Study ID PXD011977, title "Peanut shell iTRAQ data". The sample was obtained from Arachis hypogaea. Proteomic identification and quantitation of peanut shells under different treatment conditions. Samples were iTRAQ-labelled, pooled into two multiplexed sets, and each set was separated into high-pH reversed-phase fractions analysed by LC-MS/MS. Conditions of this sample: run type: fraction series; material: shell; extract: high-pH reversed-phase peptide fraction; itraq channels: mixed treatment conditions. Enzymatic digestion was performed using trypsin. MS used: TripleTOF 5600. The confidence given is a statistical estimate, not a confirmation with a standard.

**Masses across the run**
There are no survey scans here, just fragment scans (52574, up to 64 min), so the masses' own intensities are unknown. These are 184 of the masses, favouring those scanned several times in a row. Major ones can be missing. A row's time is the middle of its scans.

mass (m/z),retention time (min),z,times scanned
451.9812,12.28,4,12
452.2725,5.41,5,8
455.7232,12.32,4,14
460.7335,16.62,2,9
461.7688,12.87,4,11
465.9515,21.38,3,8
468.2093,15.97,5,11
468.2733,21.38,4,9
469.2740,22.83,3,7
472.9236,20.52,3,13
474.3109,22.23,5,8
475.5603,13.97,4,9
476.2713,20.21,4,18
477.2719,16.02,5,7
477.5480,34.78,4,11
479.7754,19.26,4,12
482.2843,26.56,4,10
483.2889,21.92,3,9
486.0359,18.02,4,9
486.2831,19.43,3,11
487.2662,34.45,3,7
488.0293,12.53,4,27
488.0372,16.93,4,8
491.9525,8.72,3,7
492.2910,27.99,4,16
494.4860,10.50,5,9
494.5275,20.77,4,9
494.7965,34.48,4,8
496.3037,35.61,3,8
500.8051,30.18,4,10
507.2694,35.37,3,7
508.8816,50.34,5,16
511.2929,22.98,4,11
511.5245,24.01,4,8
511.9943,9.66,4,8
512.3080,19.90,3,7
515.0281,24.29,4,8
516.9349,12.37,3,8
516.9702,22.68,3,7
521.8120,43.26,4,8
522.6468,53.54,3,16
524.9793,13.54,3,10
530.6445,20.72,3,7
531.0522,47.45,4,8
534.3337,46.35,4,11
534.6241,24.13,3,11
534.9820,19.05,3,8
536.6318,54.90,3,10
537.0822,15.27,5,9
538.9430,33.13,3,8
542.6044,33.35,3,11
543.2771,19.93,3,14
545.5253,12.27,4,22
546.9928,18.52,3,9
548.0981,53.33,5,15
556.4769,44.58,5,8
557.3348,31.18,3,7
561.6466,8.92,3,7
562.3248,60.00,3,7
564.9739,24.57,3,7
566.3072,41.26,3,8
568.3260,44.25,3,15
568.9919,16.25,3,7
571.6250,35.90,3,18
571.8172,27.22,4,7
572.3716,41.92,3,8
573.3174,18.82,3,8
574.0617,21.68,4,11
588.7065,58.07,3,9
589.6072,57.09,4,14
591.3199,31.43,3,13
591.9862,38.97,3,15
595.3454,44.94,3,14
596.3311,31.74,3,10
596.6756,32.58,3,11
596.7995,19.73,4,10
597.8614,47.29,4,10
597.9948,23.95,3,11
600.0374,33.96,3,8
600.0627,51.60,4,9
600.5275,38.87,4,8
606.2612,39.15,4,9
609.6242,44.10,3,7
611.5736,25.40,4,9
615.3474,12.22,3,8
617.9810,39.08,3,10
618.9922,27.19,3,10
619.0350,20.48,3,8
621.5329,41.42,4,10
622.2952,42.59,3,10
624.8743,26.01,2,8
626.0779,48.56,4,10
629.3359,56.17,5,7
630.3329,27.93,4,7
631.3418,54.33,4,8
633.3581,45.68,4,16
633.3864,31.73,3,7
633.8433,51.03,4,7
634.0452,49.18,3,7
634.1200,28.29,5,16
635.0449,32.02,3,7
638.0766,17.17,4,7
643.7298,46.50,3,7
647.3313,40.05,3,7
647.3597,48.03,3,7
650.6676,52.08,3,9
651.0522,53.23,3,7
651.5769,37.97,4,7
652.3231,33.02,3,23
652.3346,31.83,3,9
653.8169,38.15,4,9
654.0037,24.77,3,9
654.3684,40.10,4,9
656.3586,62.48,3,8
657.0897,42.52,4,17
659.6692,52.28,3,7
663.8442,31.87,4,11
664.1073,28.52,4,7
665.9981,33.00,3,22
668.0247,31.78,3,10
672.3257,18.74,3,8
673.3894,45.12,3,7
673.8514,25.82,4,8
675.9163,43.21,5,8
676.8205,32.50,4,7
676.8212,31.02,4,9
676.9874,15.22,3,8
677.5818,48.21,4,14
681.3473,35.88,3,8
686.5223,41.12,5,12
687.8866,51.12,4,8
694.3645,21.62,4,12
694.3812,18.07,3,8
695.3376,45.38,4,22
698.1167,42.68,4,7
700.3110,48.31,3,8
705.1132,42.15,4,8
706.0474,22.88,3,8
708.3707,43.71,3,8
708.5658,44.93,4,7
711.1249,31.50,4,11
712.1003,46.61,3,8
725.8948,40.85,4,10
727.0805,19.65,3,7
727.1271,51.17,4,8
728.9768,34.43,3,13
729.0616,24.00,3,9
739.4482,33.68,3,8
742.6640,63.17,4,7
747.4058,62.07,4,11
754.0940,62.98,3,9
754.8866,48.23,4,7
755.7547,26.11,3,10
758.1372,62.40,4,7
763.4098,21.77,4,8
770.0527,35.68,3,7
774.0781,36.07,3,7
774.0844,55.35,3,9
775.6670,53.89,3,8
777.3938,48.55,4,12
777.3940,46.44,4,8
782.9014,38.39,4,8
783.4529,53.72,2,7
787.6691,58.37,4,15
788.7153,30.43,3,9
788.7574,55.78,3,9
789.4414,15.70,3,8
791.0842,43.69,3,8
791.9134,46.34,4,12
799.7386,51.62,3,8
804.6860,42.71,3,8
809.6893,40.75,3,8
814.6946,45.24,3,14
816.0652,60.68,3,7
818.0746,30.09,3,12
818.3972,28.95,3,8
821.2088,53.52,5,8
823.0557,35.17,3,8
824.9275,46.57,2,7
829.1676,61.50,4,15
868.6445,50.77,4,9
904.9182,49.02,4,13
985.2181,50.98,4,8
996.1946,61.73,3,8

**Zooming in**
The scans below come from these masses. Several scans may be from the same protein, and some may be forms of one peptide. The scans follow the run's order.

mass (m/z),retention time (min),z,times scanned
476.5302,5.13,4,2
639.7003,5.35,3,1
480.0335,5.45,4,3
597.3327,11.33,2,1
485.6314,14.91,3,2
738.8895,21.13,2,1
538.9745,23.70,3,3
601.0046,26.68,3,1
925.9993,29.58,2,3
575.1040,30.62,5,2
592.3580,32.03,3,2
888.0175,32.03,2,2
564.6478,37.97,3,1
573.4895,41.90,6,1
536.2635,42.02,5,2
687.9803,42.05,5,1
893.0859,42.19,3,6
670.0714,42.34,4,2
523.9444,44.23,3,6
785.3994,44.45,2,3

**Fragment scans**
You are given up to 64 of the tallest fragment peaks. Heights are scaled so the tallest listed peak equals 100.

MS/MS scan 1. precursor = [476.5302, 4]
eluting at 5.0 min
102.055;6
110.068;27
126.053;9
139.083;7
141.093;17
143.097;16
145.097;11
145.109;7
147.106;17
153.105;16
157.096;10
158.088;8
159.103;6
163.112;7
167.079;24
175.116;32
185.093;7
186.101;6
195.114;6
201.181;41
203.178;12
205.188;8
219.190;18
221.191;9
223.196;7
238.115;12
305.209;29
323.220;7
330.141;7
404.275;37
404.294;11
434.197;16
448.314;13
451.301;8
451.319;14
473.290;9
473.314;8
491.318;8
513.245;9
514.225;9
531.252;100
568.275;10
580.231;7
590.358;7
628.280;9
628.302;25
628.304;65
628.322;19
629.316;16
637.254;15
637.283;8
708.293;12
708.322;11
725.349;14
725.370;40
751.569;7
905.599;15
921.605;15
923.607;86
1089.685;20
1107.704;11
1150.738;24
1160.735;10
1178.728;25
Peptide: [+304.2054]-VSK[+304.2054]PSAPPPSGDR (secure)
Protein: a variant or close relative of Acetyltransferase component of pyruvate dehydrogenase complex (Ahy_B09g095838, A0A444XGN0)
Ions assigned: int. PS-28 = 157.096 | int. PS-18 = 167.079 | y1 = 175.116 | int. PS = 185.093 | int. PP = 195.114 | whole tag = 305.209 | y3-17 = 330.141 | b1 = 404.275 | y4 = 434.197 | b2-18 = 473.290 | b2 = 491.318 | y5-18 = 513.245 | y5-17 = 514.225 | y5 = 531.252 | y6 = 628.304 | y7-17 = 708.322 | y7 = 725.349 | b3-18 = 905.599 | b3 = 923.607 | b5-18 = 1089.685 | b5 = 1107.704 | a6 = 1150.738 | b6-18 = 1160.735 | b6 = 1178.728

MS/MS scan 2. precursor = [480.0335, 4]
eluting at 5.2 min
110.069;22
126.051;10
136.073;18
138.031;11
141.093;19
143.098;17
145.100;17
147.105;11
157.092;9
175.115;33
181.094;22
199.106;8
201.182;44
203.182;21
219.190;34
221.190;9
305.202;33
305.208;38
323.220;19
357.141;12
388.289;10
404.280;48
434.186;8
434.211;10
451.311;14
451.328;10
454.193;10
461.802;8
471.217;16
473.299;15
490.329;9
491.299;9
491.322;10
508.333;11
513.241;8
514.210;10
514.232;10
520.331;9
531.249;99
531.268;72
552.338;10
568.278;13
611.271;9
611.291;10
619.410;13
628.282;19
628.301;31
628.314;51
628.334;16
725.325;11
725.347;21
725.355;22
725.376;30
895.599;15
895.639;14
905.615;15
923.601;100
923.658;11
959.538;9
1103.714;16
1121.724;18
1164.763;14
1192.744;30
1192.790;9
Peptide: [+304.2054]-VSK[+304.2054]PTAPPPSGDR (secure)
Protein: Acetyltransferase component of pyruvate dehydrogenase complex (Ahy_B09g095838, A0A444XGN0)
Ions assigned: int. PSGD = 357.141 | b1 = 404.280 | int. PPSGD = 454.193 | b2-18 = 473.299 | y5-18 = 513.241 | y5 = 531.249 | y6-17 = 611.271 | y6 = 628.301 | y7 = 725.355 | b3 = 923.601 | b5-18 = 1103.714 | b5 = 1121.724 | b6 = 1192.744

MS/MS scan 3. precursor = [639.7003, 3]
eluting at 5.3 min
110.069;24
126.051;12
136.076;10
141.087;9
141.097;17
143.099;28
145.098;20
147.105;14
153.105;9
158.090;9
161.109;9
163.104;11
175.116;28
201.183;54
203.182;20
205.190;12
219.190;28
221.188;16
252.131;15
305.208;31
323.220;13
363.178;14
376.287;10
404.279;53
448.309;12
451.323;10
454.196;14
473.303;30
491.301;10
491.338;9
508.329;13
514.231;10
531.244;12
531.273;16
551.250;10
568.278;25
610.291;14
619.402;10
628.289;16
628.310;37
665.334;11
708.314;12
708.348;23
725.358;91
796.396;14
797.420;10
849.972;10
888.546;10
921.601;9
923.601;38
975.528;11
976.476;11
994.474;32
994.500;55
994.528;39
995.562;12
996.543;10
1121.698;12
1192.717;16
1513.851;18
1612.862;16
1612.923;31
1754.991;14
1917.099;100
The same neutral mass as scan 2, at another charge and at about the same time. Shared peaks include scan 2's b1, b3, y5, y6 and y7.
Peptide: [+304.2054]-VSK[+304.2054]PTAPPPSGDR (secure)
Protein: Acetyltransferase component of pyruvate dehydrogenase complex (Ahy_B09g095838, A0A444XGN0)
Ions assigned: y1-17 = 158.090 | y1 = 175.116 | y7^2+ = 363.178 | a1 = 376.287 | b1 = 404.279 | b2-18 = 473.303 | y5-17 = 514.231 | y5 = 531.244 | y6-18 = 610.291 | y6 = 628.310 | y7 = 725.358 | y8 = 796.396 | b3 = 923.601 | y10-18 = 976.476 | y10 = 994.500 | b5 = 1121.698 | y12 = 1513.851 | precursor = 1917.099

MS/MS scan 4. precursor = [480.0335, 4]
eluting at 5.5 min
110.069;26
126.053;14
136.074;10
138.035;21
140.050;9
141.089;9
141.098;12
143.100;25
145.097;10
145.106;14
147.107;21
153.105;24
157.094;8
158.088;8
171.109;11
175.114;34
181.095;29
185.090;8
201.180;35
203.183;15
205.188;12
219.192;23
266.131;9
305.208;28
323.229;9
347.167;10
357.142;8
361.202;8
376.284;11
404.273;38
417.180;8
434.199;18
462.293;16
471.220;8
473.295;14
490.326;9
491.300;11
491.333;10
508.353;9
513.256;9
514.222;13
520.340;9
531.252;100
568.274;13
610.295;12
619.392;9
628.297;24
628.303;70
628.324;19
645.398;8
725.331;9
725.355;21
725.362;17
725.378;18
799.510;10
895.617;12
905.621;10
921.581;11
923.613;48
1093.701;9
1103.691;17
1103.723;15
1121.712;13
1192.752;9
The same precursor as scan 2 and at about the same time. Recurring here: that scan's b3, b5, b6, y5, y6 and y7.
Peptide: [+304.2054]-VSK[+304.2054]PTAPPPSGDR (secure)
Protein: Acetyltransferase component of pyruvate dehydrogenase complex (Ahy_B09g095838, A0A444XGN0)
Ions assigned: y5^2+ = 266.131 | y3 = 347.167 | int. PSGD = 357.142 | a1 = 376.284 | y4 = 434.199 | y5-17 = 514.222 | y5 = 531.252 | y6-18 = 610.295 | y6 = 628.303 | b7^2+ = 645.398 | y7 = 725.355 | a3 = 895.617 | b3 = 923.613 | b5-18 = 1103.691 | b5 = 1121.712 | b6 = 1192.752

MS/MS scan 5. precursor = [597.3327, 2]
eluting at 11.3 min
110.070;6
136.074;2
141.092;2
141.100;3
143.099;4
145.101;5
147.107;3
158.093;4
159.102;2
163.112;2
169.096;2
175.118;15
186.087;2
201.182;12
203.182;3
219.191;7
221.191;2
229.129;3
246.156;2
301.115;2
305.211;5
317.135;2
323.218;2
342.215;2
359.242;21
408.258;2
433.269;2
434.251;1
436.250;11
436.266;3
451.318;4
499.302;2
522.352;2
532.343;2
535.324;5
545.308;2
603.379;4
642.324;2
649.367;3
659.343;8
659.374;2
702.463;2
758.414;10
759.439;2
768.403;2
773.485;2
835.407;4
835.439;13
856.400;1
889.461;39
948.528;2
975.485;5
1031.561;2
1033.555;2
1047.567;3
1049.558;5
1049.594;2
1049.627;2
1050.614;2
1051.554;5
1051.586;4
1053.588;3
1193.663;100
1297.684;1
Peptide: [+304.2054]-MVNADLAR (secure)
Protein: 60S ribosomal protein L4/L1 (A0A075BIU4)
Ions assigned: y1-17 = 158.093 | y1 = 175.118 | y2-17 = 229.129 | y2 = 246.156 | int. NAD = 301.115 | y3-17 = 342.215 | y3 = 359.242 | a1 = 408.258 | b1 = 436.250 | b2 = 535.324 | y5 = 545.308 | y6-17 = 642.324 | b3 = 649.367 | y6 = 659.343 | y7 = 758.414 | b5 = 835.439 | b6 = 948.528 | precursor = 1193.663

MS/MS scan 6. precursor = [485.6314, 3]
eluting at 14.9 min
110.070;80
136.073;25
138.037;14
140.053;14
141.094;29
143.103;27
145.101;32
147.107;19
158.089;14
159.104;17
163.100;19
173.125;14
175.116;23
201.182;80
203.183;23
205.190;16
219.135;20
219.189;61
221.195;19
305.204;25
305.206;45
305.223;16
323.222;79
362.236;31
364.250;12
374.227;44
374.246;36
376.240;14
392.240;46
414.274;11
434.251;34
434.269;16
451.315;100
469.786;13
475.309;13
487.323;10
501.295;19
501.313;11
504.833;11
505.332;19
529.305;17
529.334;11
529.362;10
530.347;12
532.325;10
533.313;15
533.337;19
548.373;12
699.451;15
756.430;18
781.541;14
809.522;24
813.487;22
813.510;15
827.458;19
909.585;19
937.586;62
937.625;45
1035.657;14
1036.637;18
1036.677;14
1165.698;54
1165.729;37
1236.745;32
Peptide: [+304.2054]-SHLNAVLAVAR (secure)
Protein: 1-phosphatidylinositol 4-kinase (Ahy_A08g038202, A0A445BT37)
Ions assigned: imm H = 110.070 | y1 = 175.116 | a1 = 364.250 | b1 = 392.240 | a2 = 501.313 | b2 = 529.305 | y10^2+ = 532.325 | y7 = 699.451 | b4 = 756.430 | y8 = 813.487 | b5 = 827.458

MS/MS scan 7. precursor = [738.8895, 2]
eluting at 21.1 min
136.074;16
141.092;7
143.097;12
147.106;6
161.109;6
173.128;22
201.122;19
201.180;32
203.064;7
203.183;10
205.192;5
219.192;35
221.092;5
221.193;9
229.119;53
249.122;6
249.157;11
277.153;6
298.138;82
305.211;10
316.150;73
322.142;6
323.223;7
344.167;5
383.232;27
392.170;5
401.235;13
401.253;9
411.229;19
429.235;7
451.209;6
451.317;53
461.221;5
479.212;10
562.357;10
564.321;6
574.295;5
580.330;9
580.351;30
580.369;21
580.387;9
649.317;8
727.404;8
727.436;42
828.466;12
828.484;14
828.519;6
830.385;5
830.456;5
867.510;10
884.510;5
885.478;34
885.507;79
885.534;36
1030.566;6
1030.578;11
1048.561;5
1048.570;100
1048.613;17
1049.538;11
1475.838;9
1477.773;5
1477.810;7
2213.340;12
Peptide: LDSIYGTFEK[+304.2054] (secure)
Protein: 60S ribosomal protein L4/L1 (A0A075BIU4)
Ions assigned: imm Y = 136.074 | a2 = 201.122 | int. YG = 221.092 | b2 = 229.119 | int. TF = 249.122 | int. IY = 277.153 | b3-18 = 298.138 | whole tag = 305.211 | b3 = 316.150 | int. YGT = 322.142 | b4-18 = 411.229 | b4 = 429.235 | y1 = 451.317 | int. DSIY = 479.212 | y2-18 = 562.357 | b5-18 = 574.295 | y2 = 580.369 | b6 = 649.317 | y3 = 727.436 | y4 = 828.484 | y5 = 885.507 | y6-18 = 1030.566 | y6 = 1048.561

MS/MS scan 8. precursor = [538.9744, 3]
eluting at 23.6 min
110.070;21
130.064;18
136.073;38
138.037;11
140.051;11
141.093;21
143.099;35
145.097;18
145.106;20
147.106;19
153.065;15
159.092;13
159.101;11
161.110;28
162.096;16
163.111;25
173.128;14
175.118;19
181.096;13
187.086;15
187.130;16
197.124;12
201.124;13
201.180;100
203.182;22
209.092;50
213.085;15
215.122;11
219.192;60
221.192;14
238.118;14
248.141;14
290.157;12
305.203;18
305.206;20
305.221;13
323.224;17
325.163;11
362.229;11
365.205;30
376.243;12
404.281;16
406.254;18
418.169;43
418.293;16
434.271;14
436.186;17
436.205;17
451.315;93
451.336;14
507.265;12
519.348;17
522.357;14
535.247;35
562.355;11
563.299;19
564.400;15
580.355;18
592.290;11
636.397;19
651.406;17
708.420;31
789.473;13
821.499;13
Peptide: unidentified

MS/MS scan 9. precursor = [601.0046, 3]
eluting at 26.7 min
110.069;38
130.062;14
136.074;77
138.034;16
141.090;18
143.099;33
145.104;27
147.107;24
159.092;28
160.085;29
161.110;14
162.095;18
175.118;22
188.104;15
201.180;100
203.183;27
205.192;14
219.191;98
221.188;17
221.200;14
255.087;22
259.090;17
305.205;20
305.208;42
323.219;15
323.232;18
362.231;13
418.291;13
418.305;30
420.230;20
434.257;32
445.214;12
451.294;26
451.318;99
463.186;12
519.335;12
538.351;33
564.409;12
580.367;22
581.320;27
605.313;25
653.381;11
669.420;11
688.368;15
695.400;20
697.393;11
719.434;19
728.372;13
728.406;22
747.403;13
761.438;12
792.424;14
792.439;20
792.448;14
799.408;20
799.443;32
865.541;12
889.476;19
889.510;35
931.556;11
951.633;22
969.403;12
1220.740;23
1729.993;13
Peptide: [+304.2054]-EFFALPPDEK[+304.2054] (secure)
Protein: Naringenin,2-oxoglutarate 3-dioxygenase (Ahy_A01g003995, A0A445EUG6)
Ions assigned: b1 = 434.257 | y1 = 451.318 | y2 = 580.367 | b2 = 581.320 | y3 = 695.400 | b3 = 728.406 | y4 = 792.439 | b4 = 799.443 | y5 = 889.510

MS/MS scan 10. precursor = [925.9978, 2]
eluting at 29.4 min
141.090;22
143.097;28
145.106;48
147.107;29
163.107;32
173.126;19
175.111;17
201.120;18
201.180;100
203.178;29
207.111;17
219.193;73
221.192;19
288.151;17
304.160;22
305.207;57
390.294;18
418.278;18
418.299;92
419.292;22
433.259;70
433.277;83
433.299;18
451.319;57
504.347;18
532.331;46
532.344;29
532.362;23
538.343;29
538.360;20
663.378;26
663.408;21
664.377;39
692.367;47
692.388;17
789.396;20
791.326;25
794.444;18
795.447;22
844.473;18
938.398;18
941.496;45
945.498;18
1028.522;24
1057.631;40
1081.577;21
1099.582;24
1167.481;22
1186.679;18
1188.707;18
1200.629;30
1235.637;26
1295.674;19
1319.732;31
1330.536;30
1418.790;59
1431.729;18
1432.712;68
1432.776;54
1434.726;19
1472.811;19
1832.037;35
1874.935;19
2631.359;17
Peptide: [+304.2054]-QVMMFSATLSK[+304.2054] (secure)
Protein: RNA helicase (Ahy_A02g009950, A0A445EIW8)
Ions assigned: b1 = 433.277 | y1 = 451.319 | a2 = 504.347 | b2 = 532.344 | y2 = 538.343 | b3 = 663.378 | b5 = 941.496 | b6 = 1028.522 | y7 = 1057.631 | b7-18 = 1081.577 | b7 = 1099.582 | b8 = 1200.629 | b9-18 = 1295.674 | y9 = 1319.732 | y10 = 1418.790

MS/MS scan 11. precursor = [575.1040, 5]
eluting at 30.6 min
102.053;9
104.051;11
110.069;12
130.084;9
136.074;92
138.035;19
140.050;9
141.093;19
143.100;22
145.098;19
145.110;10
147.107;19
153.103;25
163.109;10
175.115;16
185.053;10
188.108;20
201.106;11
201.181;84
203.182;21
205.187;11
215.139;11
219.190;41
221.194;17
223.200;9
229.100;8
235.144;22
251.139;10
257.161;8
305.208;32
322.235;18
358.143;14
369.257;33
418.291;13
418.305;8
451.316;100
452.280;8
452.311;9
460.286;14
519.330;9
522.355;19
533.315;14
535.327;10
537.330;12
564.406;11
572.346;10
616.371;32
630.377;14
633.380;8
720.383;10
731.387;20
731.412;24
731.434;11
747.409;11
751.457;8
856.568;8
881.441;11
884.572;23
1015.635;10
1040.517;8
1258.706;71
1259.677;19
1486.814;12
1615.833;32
Peptide: [+304.2054]-K[+304.2054]FMQDPMEIYVDDEAK[+304.2054] (secure)
Protein: RNA helicase (Ahy_A02g009950, A0A445EIW8)
Ions assigned: imm E = 102.053 | imm M = 104.051 | imm Y = 136.074 | int. PME = 358.143 | b1^2+ = 369.257 | y1 = 451.316 | y2 = 522.355 | b4^2+ = 572.346 | y3-18 = 633.380 | y5 = 881.441 | b2 = 884.572 | b3 = 1015.635 | b5 = 1258.706 | b7 = 1486.814 | b8 = 1615.833

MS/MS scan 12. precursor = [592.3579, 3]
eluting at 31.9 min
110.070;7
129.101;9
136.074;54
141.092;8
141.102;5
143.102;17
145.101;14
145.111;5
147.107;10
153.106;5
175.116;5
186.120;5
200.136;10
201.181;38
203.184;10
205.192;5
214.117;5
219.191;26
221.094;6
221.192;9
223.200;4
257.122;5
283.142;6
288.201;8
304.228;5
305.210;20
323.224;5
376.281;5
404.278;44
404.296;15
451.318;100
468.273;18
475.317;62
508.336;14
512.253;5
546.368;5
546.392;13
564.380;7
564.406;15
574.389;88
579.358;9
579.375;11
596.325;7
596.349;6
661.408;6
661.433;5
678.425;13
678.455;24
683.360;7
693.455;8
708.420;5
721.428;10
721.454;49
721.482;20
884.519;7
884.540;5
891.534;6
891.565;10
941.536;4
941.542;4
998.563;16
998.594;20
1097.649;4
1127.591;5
Peptide: [+304.2054]-VAVFYGGVNIK[+304.2054] (secure)
Protein: RNA helicase (Ahy_A02g009950, A0A445EIW8)
Ions assigned: imm Y = 136.074 | int. VN = 214.117 | int. YG = 221.094 | a1 = 376.281 | b1 = 404.278 | y1 = 451.318 | b2 = 475.317 | a3 = 546.392 | y2 = 564.406 | b3 = 574.389 | y3-17 = 661.408 | y3 = 678.455 | b4 = 721.454 | b5 = 884.519 | y6 = 891.565 | b6 = 941.542 | b7 = 998.563 | b8 = 1097.649

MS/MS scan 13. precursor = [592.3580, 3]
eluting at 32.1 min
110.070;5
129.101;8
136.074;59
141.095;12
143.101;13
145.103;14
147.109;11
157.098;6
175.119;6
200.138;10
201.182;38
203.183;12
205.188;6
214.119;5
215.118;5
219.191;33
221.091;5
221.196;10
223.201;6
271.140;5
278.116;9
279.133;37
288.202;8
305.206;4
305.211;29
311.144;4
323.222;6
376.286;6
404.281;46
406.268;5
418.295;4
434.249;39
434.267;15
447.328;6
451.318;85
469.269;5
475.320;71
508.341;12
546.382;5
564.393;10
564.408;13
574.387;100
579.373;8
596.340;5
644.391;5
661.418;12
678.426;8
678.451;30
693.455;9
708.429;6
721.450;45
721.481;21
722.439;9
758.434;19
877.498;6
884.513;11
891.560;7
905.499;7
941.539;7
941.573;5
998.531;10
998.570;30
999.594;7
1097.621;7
The same precursor as scan 12 and at about the same time. Recurring here: that scan's b4, b5, b6, b7, y1, y2, y3 and y6.
Peptide: [+304.2054]-VAVFYGGVNIK[+304.2054] (secure)
Protein: RNA helicase (Ahy_A02g009950, A0A445EIW8)
Ions assigned: int. GV-28 = 129.101 | imm Y = 136.074 | int. GV = 157.098 | int. VN = 214.119 | int. YG = 221.091 | int. GVN = 271.140 | int. YGG = 278.116 | whole tag = 305.211 | a1 = 376.286 | b1 = 404.281 | a2 = 447.328 | y1 = 451.318 | b2 = 475.320 | a3 = 546.382 | y2 = 564.408 | b3 = 574.387 | y3-17 = 661.418 | y3 = 678.451 | b4 = 721.450 | b5 = 884.513 | y6 = 891.560 | b6 = 941.539 | b7 = 998.570 | b8 = 1097.621

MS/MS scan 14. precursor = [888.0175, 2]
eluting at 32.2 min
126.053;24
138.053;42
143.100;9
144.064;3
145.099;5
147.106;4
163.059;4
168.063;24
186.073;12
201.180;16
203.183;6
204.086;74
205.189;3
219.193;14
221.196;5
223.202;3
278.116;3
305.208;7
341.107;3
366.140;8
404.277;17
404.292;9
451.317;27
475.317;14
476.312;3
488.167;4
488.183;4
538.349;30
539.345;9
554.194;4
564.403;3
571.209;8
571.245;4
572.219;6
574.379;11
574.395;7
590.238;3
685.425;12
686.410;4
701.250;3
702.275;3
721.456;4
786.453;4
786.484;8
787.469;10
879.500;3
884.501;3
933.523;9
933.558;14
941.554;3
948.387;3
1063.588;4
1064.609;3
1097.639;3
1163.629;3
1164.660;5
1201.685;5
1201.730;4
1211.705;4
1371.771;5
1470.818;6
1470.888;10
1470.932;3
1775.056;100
Same neutral mass as scan 12, at another charge and at about the same time. Shared peaks include scan 12's b2, b3, b4, b5, b6, b8, y1 and y2.
Peptide: [+304.2054]-VAVFYGGVNIK[+304.2054] (probable)
Protein: RNA helicase (Ahy_A02g009950, A0A445EIW8)
Ions assigned: b1 = 404.277 | y1 = 451.317 | b2 = 475.317 | y2 = 564.403 | b3 = 574.379 | y10^2+ = 686.410 | b4 = 721.456 | b5 = 884.501 | b6 = 941.554 | b8 = 1097.639 | y8 = 1201.685 | y10 = 1371.771 | precursor = 1775.056

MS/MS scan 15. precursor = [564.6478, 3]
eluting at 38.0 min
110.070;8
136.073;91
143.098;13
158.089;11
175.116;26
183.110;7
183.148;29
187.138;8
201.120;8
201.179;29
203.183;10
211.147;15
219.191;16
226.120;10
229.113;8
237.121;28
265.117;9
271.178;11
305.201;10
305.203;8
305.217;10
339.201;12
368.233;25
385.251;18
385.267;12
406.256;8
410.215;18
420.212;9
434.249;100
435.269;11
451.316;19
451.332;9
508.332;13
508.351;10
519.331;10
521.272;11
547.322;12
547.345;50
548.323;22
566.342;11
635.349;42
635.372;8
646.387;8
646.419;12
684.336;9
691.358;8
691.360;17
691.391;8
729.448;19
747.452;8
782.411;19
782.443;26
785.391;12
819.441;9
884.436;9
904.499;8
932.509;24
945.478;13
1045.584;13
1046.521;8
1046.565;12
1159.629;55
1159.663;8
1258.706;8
Peptide: [+304.2054]-EIVTYFSYPIR (secure)
Protein: Naringenin,2-oxoglutarate 3-dioxygenase (Ahy_A01g003995, A0A445EUG6)
Ions assigned: imm Y = 136.073 | y1 = 175.116 | int. TY-28 = 237.121 | int. TY = 265.117 | y2-17 = 271.178 | y3-17 = 368.233 | y3 = 385.251 | a1 = 406.256 | b1 = 434.249 | b2 = 547.345 | y4 = 548.323 | y5 = 635.349 | b3 = 646.419 | b4-18 = 729.448 | b4 = 747.452 | y6 = 782.411 | y7 = 945.478 | y8 = 1046.521 | y10 = 1258.706

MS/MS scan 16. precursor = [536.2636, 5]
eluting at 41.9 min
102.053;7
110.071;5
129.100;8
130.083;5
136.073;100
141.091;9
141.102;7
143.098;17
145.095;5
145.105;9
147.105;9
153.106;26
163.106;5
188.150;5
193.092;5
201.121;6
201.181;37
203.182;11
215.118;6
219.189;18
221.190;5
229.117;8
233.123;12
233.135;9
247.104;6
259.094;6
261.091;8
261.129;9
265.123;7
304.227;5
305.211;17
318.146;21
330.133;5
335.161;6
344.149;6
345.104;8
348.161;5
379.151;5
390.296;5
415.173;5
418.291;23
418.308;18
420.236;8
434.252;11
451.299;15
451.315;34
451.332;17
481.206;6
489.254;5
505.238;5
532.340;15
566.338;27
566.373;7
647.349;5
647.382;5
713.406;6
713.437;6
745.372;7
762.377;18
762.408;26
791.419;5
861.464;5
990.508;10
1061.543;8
Peptide: [+304.2054]-INDDVEAPYGYMEYFDK[+304.2054] (favoured); alternatively [+304.2054]-LNDDVEAPYGYMEYFDK[+304.2054] (outside chance)
Protein: Bet v I/Major latex protein domain-containing protein (Ahy_B08g090264, A0A444XZW0)
Ions assigned (first sequence): imm Y = 136.073 | whole tag = 305.211 | int. PYG = 318.146 | int. NDD = 345.104 | a1 = 390.296 | b1 = 418.291 | y1 = 451.315 | int. PYGY = 481.206 | b2 = 532.340 | y2 = 566.338 | y3 = 713.406 | b4-17 = 745.372 | b4 = 762.408 | b5 = 861.464 | b6 = 990.508 | b7 = 1061.543

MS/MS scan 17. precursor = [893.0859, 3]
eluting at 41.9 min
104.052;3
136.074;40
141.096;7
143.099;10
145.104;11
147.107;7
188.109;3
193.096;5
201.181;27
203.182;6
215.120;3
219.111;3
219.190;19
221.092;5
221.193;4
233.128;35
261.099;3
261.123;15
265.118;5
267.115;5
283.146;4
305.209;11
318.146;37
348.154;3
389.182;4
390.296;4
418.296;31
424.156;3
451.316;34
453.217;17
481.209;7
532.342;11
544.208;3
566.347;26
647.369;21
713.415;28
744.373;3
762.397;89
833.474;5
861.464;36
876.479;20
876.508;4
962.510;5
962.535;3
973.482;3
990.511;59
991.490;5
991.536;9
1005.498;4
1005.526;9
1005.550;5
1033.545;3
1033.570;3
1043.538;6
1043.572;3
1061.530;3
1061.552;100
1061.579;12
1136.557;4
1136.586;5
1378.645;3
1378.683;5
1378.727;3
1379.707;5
Peptide: [+304.2054]-INDDVEAPYGYMEYFDK[+304.2054] (favoured); alternatively [+304.2054]-LNDDVEAPYGYMEYFDK[+304.2054] (outside chance)
Protein: Bet v I/Major latex protein domain-containing protein (Ahy_B08g090264, A0A444XZW0)
Ions assigned (first sequence): imm M = 104.052 | imm Y = 136.074 | int. YG-28 = 193.096 | int. YG = 221.092 | int. PY-28 = 233.128 | int. PY = 261.123 | int. PYG = 318.146 | int. APYG = 389.182 | b1 = 418.296 | int. YME = 424.156 | y1 = 451.316 | int. PYGY = 481.209 | b2 = 532.342 | y2 = 566.347 | b3 = 647.369 | y3 = 713.415 | b4 = 762.397 | a5 = 833.474 | b5 = 861.464 | y4 = 876.479 | a6 = 962.510 | b6-17 = 973.482 | b6 = 990.511 | y5 = 1005.526 | a7 = 1033.545 | b7-18 = 1043.538 | b7 = 1061.552 | y6 = 1136.557 | b10 = 1378.683

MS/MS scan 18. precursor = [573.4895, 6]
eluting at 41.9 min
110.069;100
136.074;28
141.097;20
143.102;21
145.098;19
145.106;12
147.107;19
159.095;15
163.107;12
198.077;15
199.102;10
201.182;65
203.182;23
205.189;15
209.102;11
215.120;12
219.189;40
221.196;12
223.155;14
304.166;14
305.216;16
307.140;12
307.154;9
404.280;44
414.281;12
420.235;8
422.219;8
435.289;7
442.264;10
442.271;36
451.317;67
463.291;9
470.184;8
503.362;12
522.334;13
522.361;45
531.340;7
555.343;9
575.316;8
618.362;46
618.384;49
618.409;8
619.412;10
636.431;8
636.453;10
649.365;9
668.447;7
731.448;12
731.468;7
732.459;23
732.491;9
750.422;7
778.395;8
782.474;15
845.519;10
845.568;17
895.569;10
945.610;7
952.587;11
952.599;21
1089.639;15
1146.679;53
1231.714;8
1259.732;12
Peptide: [+304.2054]-HILNLGHGIVVGTPEENVAHFFEVAK[+304.2054] (probable)
Protein: Uroporphyrinogen decarboxylase (Ahy_B07g088154, A0A444YDT6)
Ions assigned: imm H = 110.069 | a1 = 414.281 | b1 = 442.271 | y1 = 451.317 | int. PEEN = 470.184 | y2 = 522.361 | b3 = 668.447 | y4-18 = 732.459 | b4 = 782.474 | b5 = 895.569 | b6 = 952.587 | b7 = 1089.639 | b8 = 1146.679 | b9 = 1259.732

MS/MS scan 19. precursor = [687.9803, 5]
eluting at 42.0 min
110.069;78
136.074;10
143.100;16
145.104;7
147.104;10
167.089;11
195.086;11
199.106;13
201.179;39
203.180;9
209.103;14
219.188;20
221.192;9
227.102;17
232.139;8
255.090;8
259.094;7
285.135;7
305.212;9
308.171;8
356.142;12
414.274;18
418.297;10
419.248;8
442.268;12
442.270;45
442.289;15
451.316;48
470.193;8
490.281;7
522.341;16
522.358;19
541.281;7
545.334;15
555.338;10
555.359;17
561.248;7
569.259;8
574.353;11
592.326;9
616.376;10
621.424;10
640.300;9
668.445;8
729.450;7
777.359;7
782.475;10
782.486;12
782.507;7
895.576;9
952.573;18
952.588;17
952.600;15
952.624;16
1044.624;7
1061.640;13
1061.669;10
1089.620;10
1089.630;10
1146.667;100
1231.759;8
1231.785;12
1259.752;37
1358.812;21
Same neutral mass as scan 18, at another charge and at about the same time. The peaks in common include scan 18's b4, b5, b6, b7, b8, b9, y1 and y2.
Peptide: [+304.2054]-HILNLGHGIVVGTPEENVAHFFEVAK[+304.2054] (secure)
Protein: Uroporphyrinogen decarboxylase (Ahy_B07g088154, A0A444YDT6)
Ions assigned: imm H = 110.069 | int. GH = 195.086 | int. TP = 199.106 | int. AH = 209.103 | int. PE = 227.102 | int. EE = 259.094 | int. HF = 285.135 | whole tag = 305.212 | int. LGH = 308.171 | a1 = 414.274 | b1 = 442.270 | y1 = 451.316 | y2 = 522.358 | b7^2+ = 545.334 | b2 = 555.359 | int. HFFE = 561.248 | int. PEENV = 569.259 | y3 = 621.424 | b3 = 668.445 | b11^2+ = 729.450 | b4 = 782.486 | b5 = 895.576 | b6 = 952.588 | b7 = 1089.630 | b8 = 1146.667 | a9 = 1231.759 | b9 = 1259.752 | b10 = 1358.812

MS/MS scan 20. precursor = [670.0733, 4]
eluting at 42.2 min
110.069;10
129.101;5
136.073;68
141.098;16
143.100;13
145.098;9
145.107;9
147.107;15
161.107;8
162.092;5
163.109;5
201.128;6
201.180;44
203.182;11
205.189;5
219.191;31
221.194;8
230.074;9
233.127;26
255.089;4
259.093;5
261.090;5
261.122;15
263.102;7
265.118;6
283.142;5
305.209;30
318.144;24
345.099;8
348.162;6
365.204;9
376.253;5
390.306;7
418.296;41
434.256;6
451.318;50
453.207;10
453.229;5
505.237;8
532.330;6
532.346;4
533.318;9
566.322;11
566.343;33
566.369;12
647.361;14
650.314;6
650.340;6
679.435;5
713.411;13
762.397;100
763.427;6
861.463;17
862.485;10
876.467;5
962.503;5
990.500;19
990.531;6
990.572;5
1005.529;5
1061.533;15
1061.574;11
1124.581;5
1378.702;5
Peptide: [+304.2054]-INDDVEAPYGYMEYFDK[+304.2054] (favoured); alternatively [+304.2054]-LNDDVEAPYGYMEYFDK[+304.2054] (outside chance)
Protein: Bet v I/Major latex protein domain-containing protein (Ahy_B08g090264, A0A444XZW0)
Ions assigned (first sequence): int. PYG = 318.144 | a1 = 390.306 | b1 = 418.296 | y1 = 451.318 | b2 = 532.346 | y2 = 566.343 | b3 = 647.361 | y7^2+ = 650.314 | y3 = 713.411 | b4 = 762.397 | b5 = 861.463 | y4 = 876.467 | a6 = 962.503 | b6 = 990.500 | y5 = 1005.529 | b7 = 1061.533 | b10 = 1378.702

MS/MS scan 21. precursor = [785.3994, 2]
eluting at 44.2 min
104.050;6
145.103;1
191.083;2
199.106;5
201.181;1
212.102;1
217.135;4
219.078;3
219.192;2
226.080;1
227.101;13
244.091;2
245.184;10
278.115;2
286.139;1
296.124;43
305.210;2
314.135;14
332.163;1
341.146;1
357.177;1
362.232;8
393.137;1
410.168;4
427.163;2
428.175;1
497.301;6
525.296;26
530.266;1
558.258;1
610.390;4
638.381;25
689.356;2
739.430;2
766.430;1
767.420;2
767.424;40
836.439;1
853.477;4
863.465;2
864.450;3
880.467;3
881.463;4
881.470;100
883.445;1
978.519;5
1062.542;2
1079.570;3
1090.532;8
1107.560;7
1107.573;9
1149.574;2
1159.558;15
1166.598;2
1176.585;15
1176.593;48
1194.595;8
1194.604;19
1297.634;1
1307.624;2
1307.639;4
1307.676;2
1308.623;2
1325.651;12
Peptide: [+304.2054]-GYIENPESMLL (secure)
Protein: Acetyltransferase component of pyruvate dehydrogenase complex (Ahy_B09g095838, A0A444XGN0)
Ions assigned: imm M = 104.050 | int. SM-28 = 191.083 | int. PE-28 = 199.106 | int. NP = 212.102 | int. SM = 219.078 | int. EN-18 = 226.080 | int. PE = 227.101 | int. EN = 244.091 | y2 = 245.184 | int. PES-18 = 296.124 | int. PES = 314.135 | int. SML = 332.163 | int. ENP = 341.146 | int. IEN = 357.177 | b1 = 362.232 | int. NPES = 428.175 | a2 = 497.301 | b2 = 525.296 | int. PESML = 558.258 | a3 = 610.390 | b3 = 638.381 | y6 = 689.356 | a4 = 739.430 | b4 = 767.424 | a5 = 853.477 | b5-18 = 863.465 | b5-17 = 864.450 | b5 = 881.470 | b6 = 978.519 | a7 = 1079.570 | b7-17 = 1090.532 | b7 = 1107.560 | a8 = 1166.598 | b8-18 = 1176.585 | b8 = 1194.595 | a9 = 1297.634 | b9-18 = 1307.624 | b9-17 = 1308.623 | b9 = 1325.651

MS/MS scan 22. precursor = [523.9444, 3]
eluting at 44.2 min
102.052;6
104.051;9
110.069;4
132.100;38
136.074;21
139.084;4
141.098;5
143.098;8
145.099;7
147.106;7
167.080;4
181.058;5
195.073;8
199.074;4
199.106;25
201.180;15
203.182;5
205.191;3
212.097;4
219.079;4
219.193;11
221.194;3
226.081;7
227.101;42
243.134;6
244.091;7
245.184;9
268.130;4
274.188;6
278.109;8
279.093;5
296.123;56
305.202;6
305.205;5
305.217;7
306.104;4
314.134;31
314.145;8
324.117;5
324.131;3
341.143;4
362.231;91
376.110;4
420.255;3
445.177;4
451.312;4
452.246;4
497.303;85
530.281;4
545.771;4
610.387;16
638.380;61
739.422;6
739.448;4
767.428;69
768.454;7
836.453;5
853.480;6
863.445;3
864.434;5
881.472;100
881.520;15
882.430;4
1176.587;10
The same neutral mass as scan 21, in a different charge state and at about the same time. Shared peaks include scan 21's b1, b3, b4, b5 and y2.
Peptide: [+304.2054]-GYIENPESMLL (secure)
Protein: Acetyltransferase component of pyruvate dehydrogenase complex (Ahy_B09g095838, A0A444XGN0)
Ions assigned: imm M = 104.051 | y1 = 132.100 | imm Y = 136.074 | int. PE-28 = 199.106 | int. SM = 219.079 | int. EN-18 = 226.081 | int. PE = 227.101 | int. IE = 243.134 | int. EN = 244.091 | y2 = 245.184 | int. PES-18 = 296.123 | int. PES = 314.134 | int. ENP = 341.143 | b1 = 362.231 | int. PESM = 445.177 | a2 = 497.303 | a3 = 610.387 | b3 = 638.380 | a4 = 739.422 | b4 = 767.428 | b5-18 = 863.445 | b5-17 = 864.434 | b5 = 881.472 | b8-18 = 1176.587

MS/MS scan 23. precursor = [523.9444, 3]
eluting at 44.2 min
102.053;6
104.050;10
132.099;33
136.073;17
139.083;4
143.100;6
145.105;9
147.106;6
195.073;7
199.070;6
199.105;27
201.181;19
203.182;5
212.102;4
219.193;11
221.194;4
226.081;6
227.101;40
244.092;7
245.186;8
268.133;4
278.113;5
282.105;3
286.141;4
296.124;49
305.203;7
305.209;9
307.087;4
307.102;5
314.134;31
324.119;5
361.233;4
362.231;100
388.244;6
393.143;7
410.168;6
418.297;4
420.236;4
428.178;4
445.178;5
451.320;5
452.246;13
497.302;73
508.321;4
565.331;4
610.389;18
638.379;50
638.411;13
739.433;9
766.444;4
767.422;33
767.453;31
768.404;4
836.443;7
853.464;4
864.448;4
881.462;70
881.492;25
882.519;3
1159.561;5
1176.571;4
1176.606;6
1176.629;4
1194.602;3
The same precursor as scan 22 and at about the same time. Shared peaks include scan 22's b1, b3, b4, b5 and y2.
Peptide: [+304.2054]-GYIENPESMLL (secure)
Protein: Acetyltransferase component of pyruvate dehydrogenase complex (Ahy_B09g095838, A0A444XGN0)
Ions assigned: imm Y = 136.073 | int. PE-28 = 199.105 | int. NP = 212.102 | int. EN-18 = 226.081 | int. PE = 227.101 | int. EN = 244.092 | y2 = 245.186 | int. PES-18 = 296.124 | whole tag = 305.209 | int. PES = 314.134 | b1 = 362.231 | int. NPES = 428.178 | a2 = 497.302 | a3 = 610.389 | b3 = 638.379 | b4 = 767.422 | a5 = 853.464 | b5-17 = 864.448 | b5 = 881.462 | b8-18 = 1176.571 | b8 = 1194.602

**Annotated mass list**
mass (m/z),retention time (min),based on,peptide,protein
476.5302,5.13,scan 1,[+304.2054]-VSK[+304.2054]PSAPPPSGDR,a variant or close relative of Acetyltransferase component of pyruvate dehydrogenase complex (A0A444XGN0)
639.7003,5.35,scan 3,[+304.2054]-VSK[+304.2054]PTAPPPSGDR,Acetyltransferase component of pyruvate dehydrogenase complex (A0A444XGN0)
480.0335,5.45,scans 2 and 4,[+304.2054]-VSK[+304.2054]PTAPPPSGDR,Acetyltransferase component of pyruvate dehydrogenase complex (A0A444XGN0)
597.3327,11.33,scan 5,[+304.2054]-MVNADLAR,60S ribosomal protein L4/L1 (A0A075BIU4)
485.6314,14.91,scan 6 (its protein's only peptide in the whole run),[+304.2054]-SHLNAVLAVAR,1-phosphatidylinositol 4-kinase (A0A445BT37) (rests on one peptide)
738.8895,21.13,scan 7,LDSIYGTFEK[+304.2054],60S ribosomal protein L4/L1 (A0A075BIU4)
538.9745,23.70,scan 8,no label,-
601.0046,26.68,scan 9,[+304.2054]-EFFALPPDEK[+304.2054],"Naringenin,2-oxoglutarate 3-dioxygenase (A0A445EUG6)"
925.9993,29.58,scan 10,[+304.2054]-QVMMFSATLSK[+304.2054],RNA helicase (A0A445EIW8)
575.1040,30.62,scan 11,[+304.2054]-K[+304.2054]FMQDPMEIYVDDEAK[+304.2054],RNA helicase (A0A445EIW8)
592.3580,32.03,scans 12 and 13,[+304.2054]-VAVFYGGVNIK[+304.2054],RNA helicase (A0A445EIW8)
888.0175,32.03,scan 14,[+304.2054]-VAVFYGGVNIK[+304.2054],RNA helicase (A0A445EIW8)
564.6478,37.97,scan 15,[+304.2054]-EIVTYFSYPIR,"Naringenin,2-oxoglutarate 3-dioxygenase (A0A445EUG6)"
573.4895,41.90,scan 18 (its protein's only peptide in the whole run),[+304.2054]-HILNLGHGIVVGTPEENVAHFFEVAK[+304.2054],Uroporphyrinogen decarboxylase (A0A444YDT6) (rests on one peptide)
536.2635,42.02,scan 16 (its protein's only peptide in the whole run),[+304.2054]-INDDVEAPYGYMEYFDK[+304.2054] (I or L uncertain),Bet v I/Major latex protein domain-containing protein (A0A444XZW0) (rests on one peptide)
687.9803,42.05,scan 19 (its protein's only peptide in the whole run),[+304.2054]-HILNLGHGIVVGTPEENVAHFFEVAK[+304.2054],Uroporphyrinogen decarboxylase (A0A444YDT6) (rests on one peptide)
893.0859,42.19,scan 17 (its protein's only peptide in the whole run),[+304.2054]-INDDVEAPYGYMEYFDK[+304.2054] (I or L uncertain),Bet v I/Major latex protein domain-containing protein (A0A444XZW0) (rests on one peptide)
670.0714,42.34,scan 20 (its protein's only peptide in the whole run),[+304.2054]-INDDVEAPYGYMEYFDK[+304.2054] (I or L uncertain),Bet v I/Major latex protein domain-containing protein (A0A444XZW0) (rests on one peptide)
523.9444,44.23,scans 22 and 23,[+304.2054]-GYIENPESMLL,Acetyltransferase component of pyruvate dehydrogenase complex (A0A444XGN0)
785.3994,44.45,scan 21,[+304.2054]-GYIENPESMLL,Acetyltransferase component of pyruvate dehydrogenase complex (A0A444XGN0)

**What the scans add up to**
- Scans 1, 2, 3, 4, 21, 22 and 23: 3 peptides of Acetyltransferase component of pyruvate dehydrogenase complex (Ahy_B09g095838, A0A444XGN0) or of its close relatives.
- Scans 5 and 7: 2 peptides of 60S ribosomal protein L4/L1 (A0A075BIU4). These scans cover residues 266-275 and 290-297 of its 406 residues.
- Scans 9 and 15: 2 peptides of Naringenin,2-oxoglutarate 3-dioxygenase (Ahy_A01g003995, A0A445EUG6). These scans cover residues 92-101 and 130-140 of its 366 residues.
- Scans 10, 11, 12, 13 and 14: 3 peptides of RNA helicase (Ahy_A02g009950, A0A445EIW8). These scans cover residues 653-663, 731-741 and 749-764 of its 948 residues.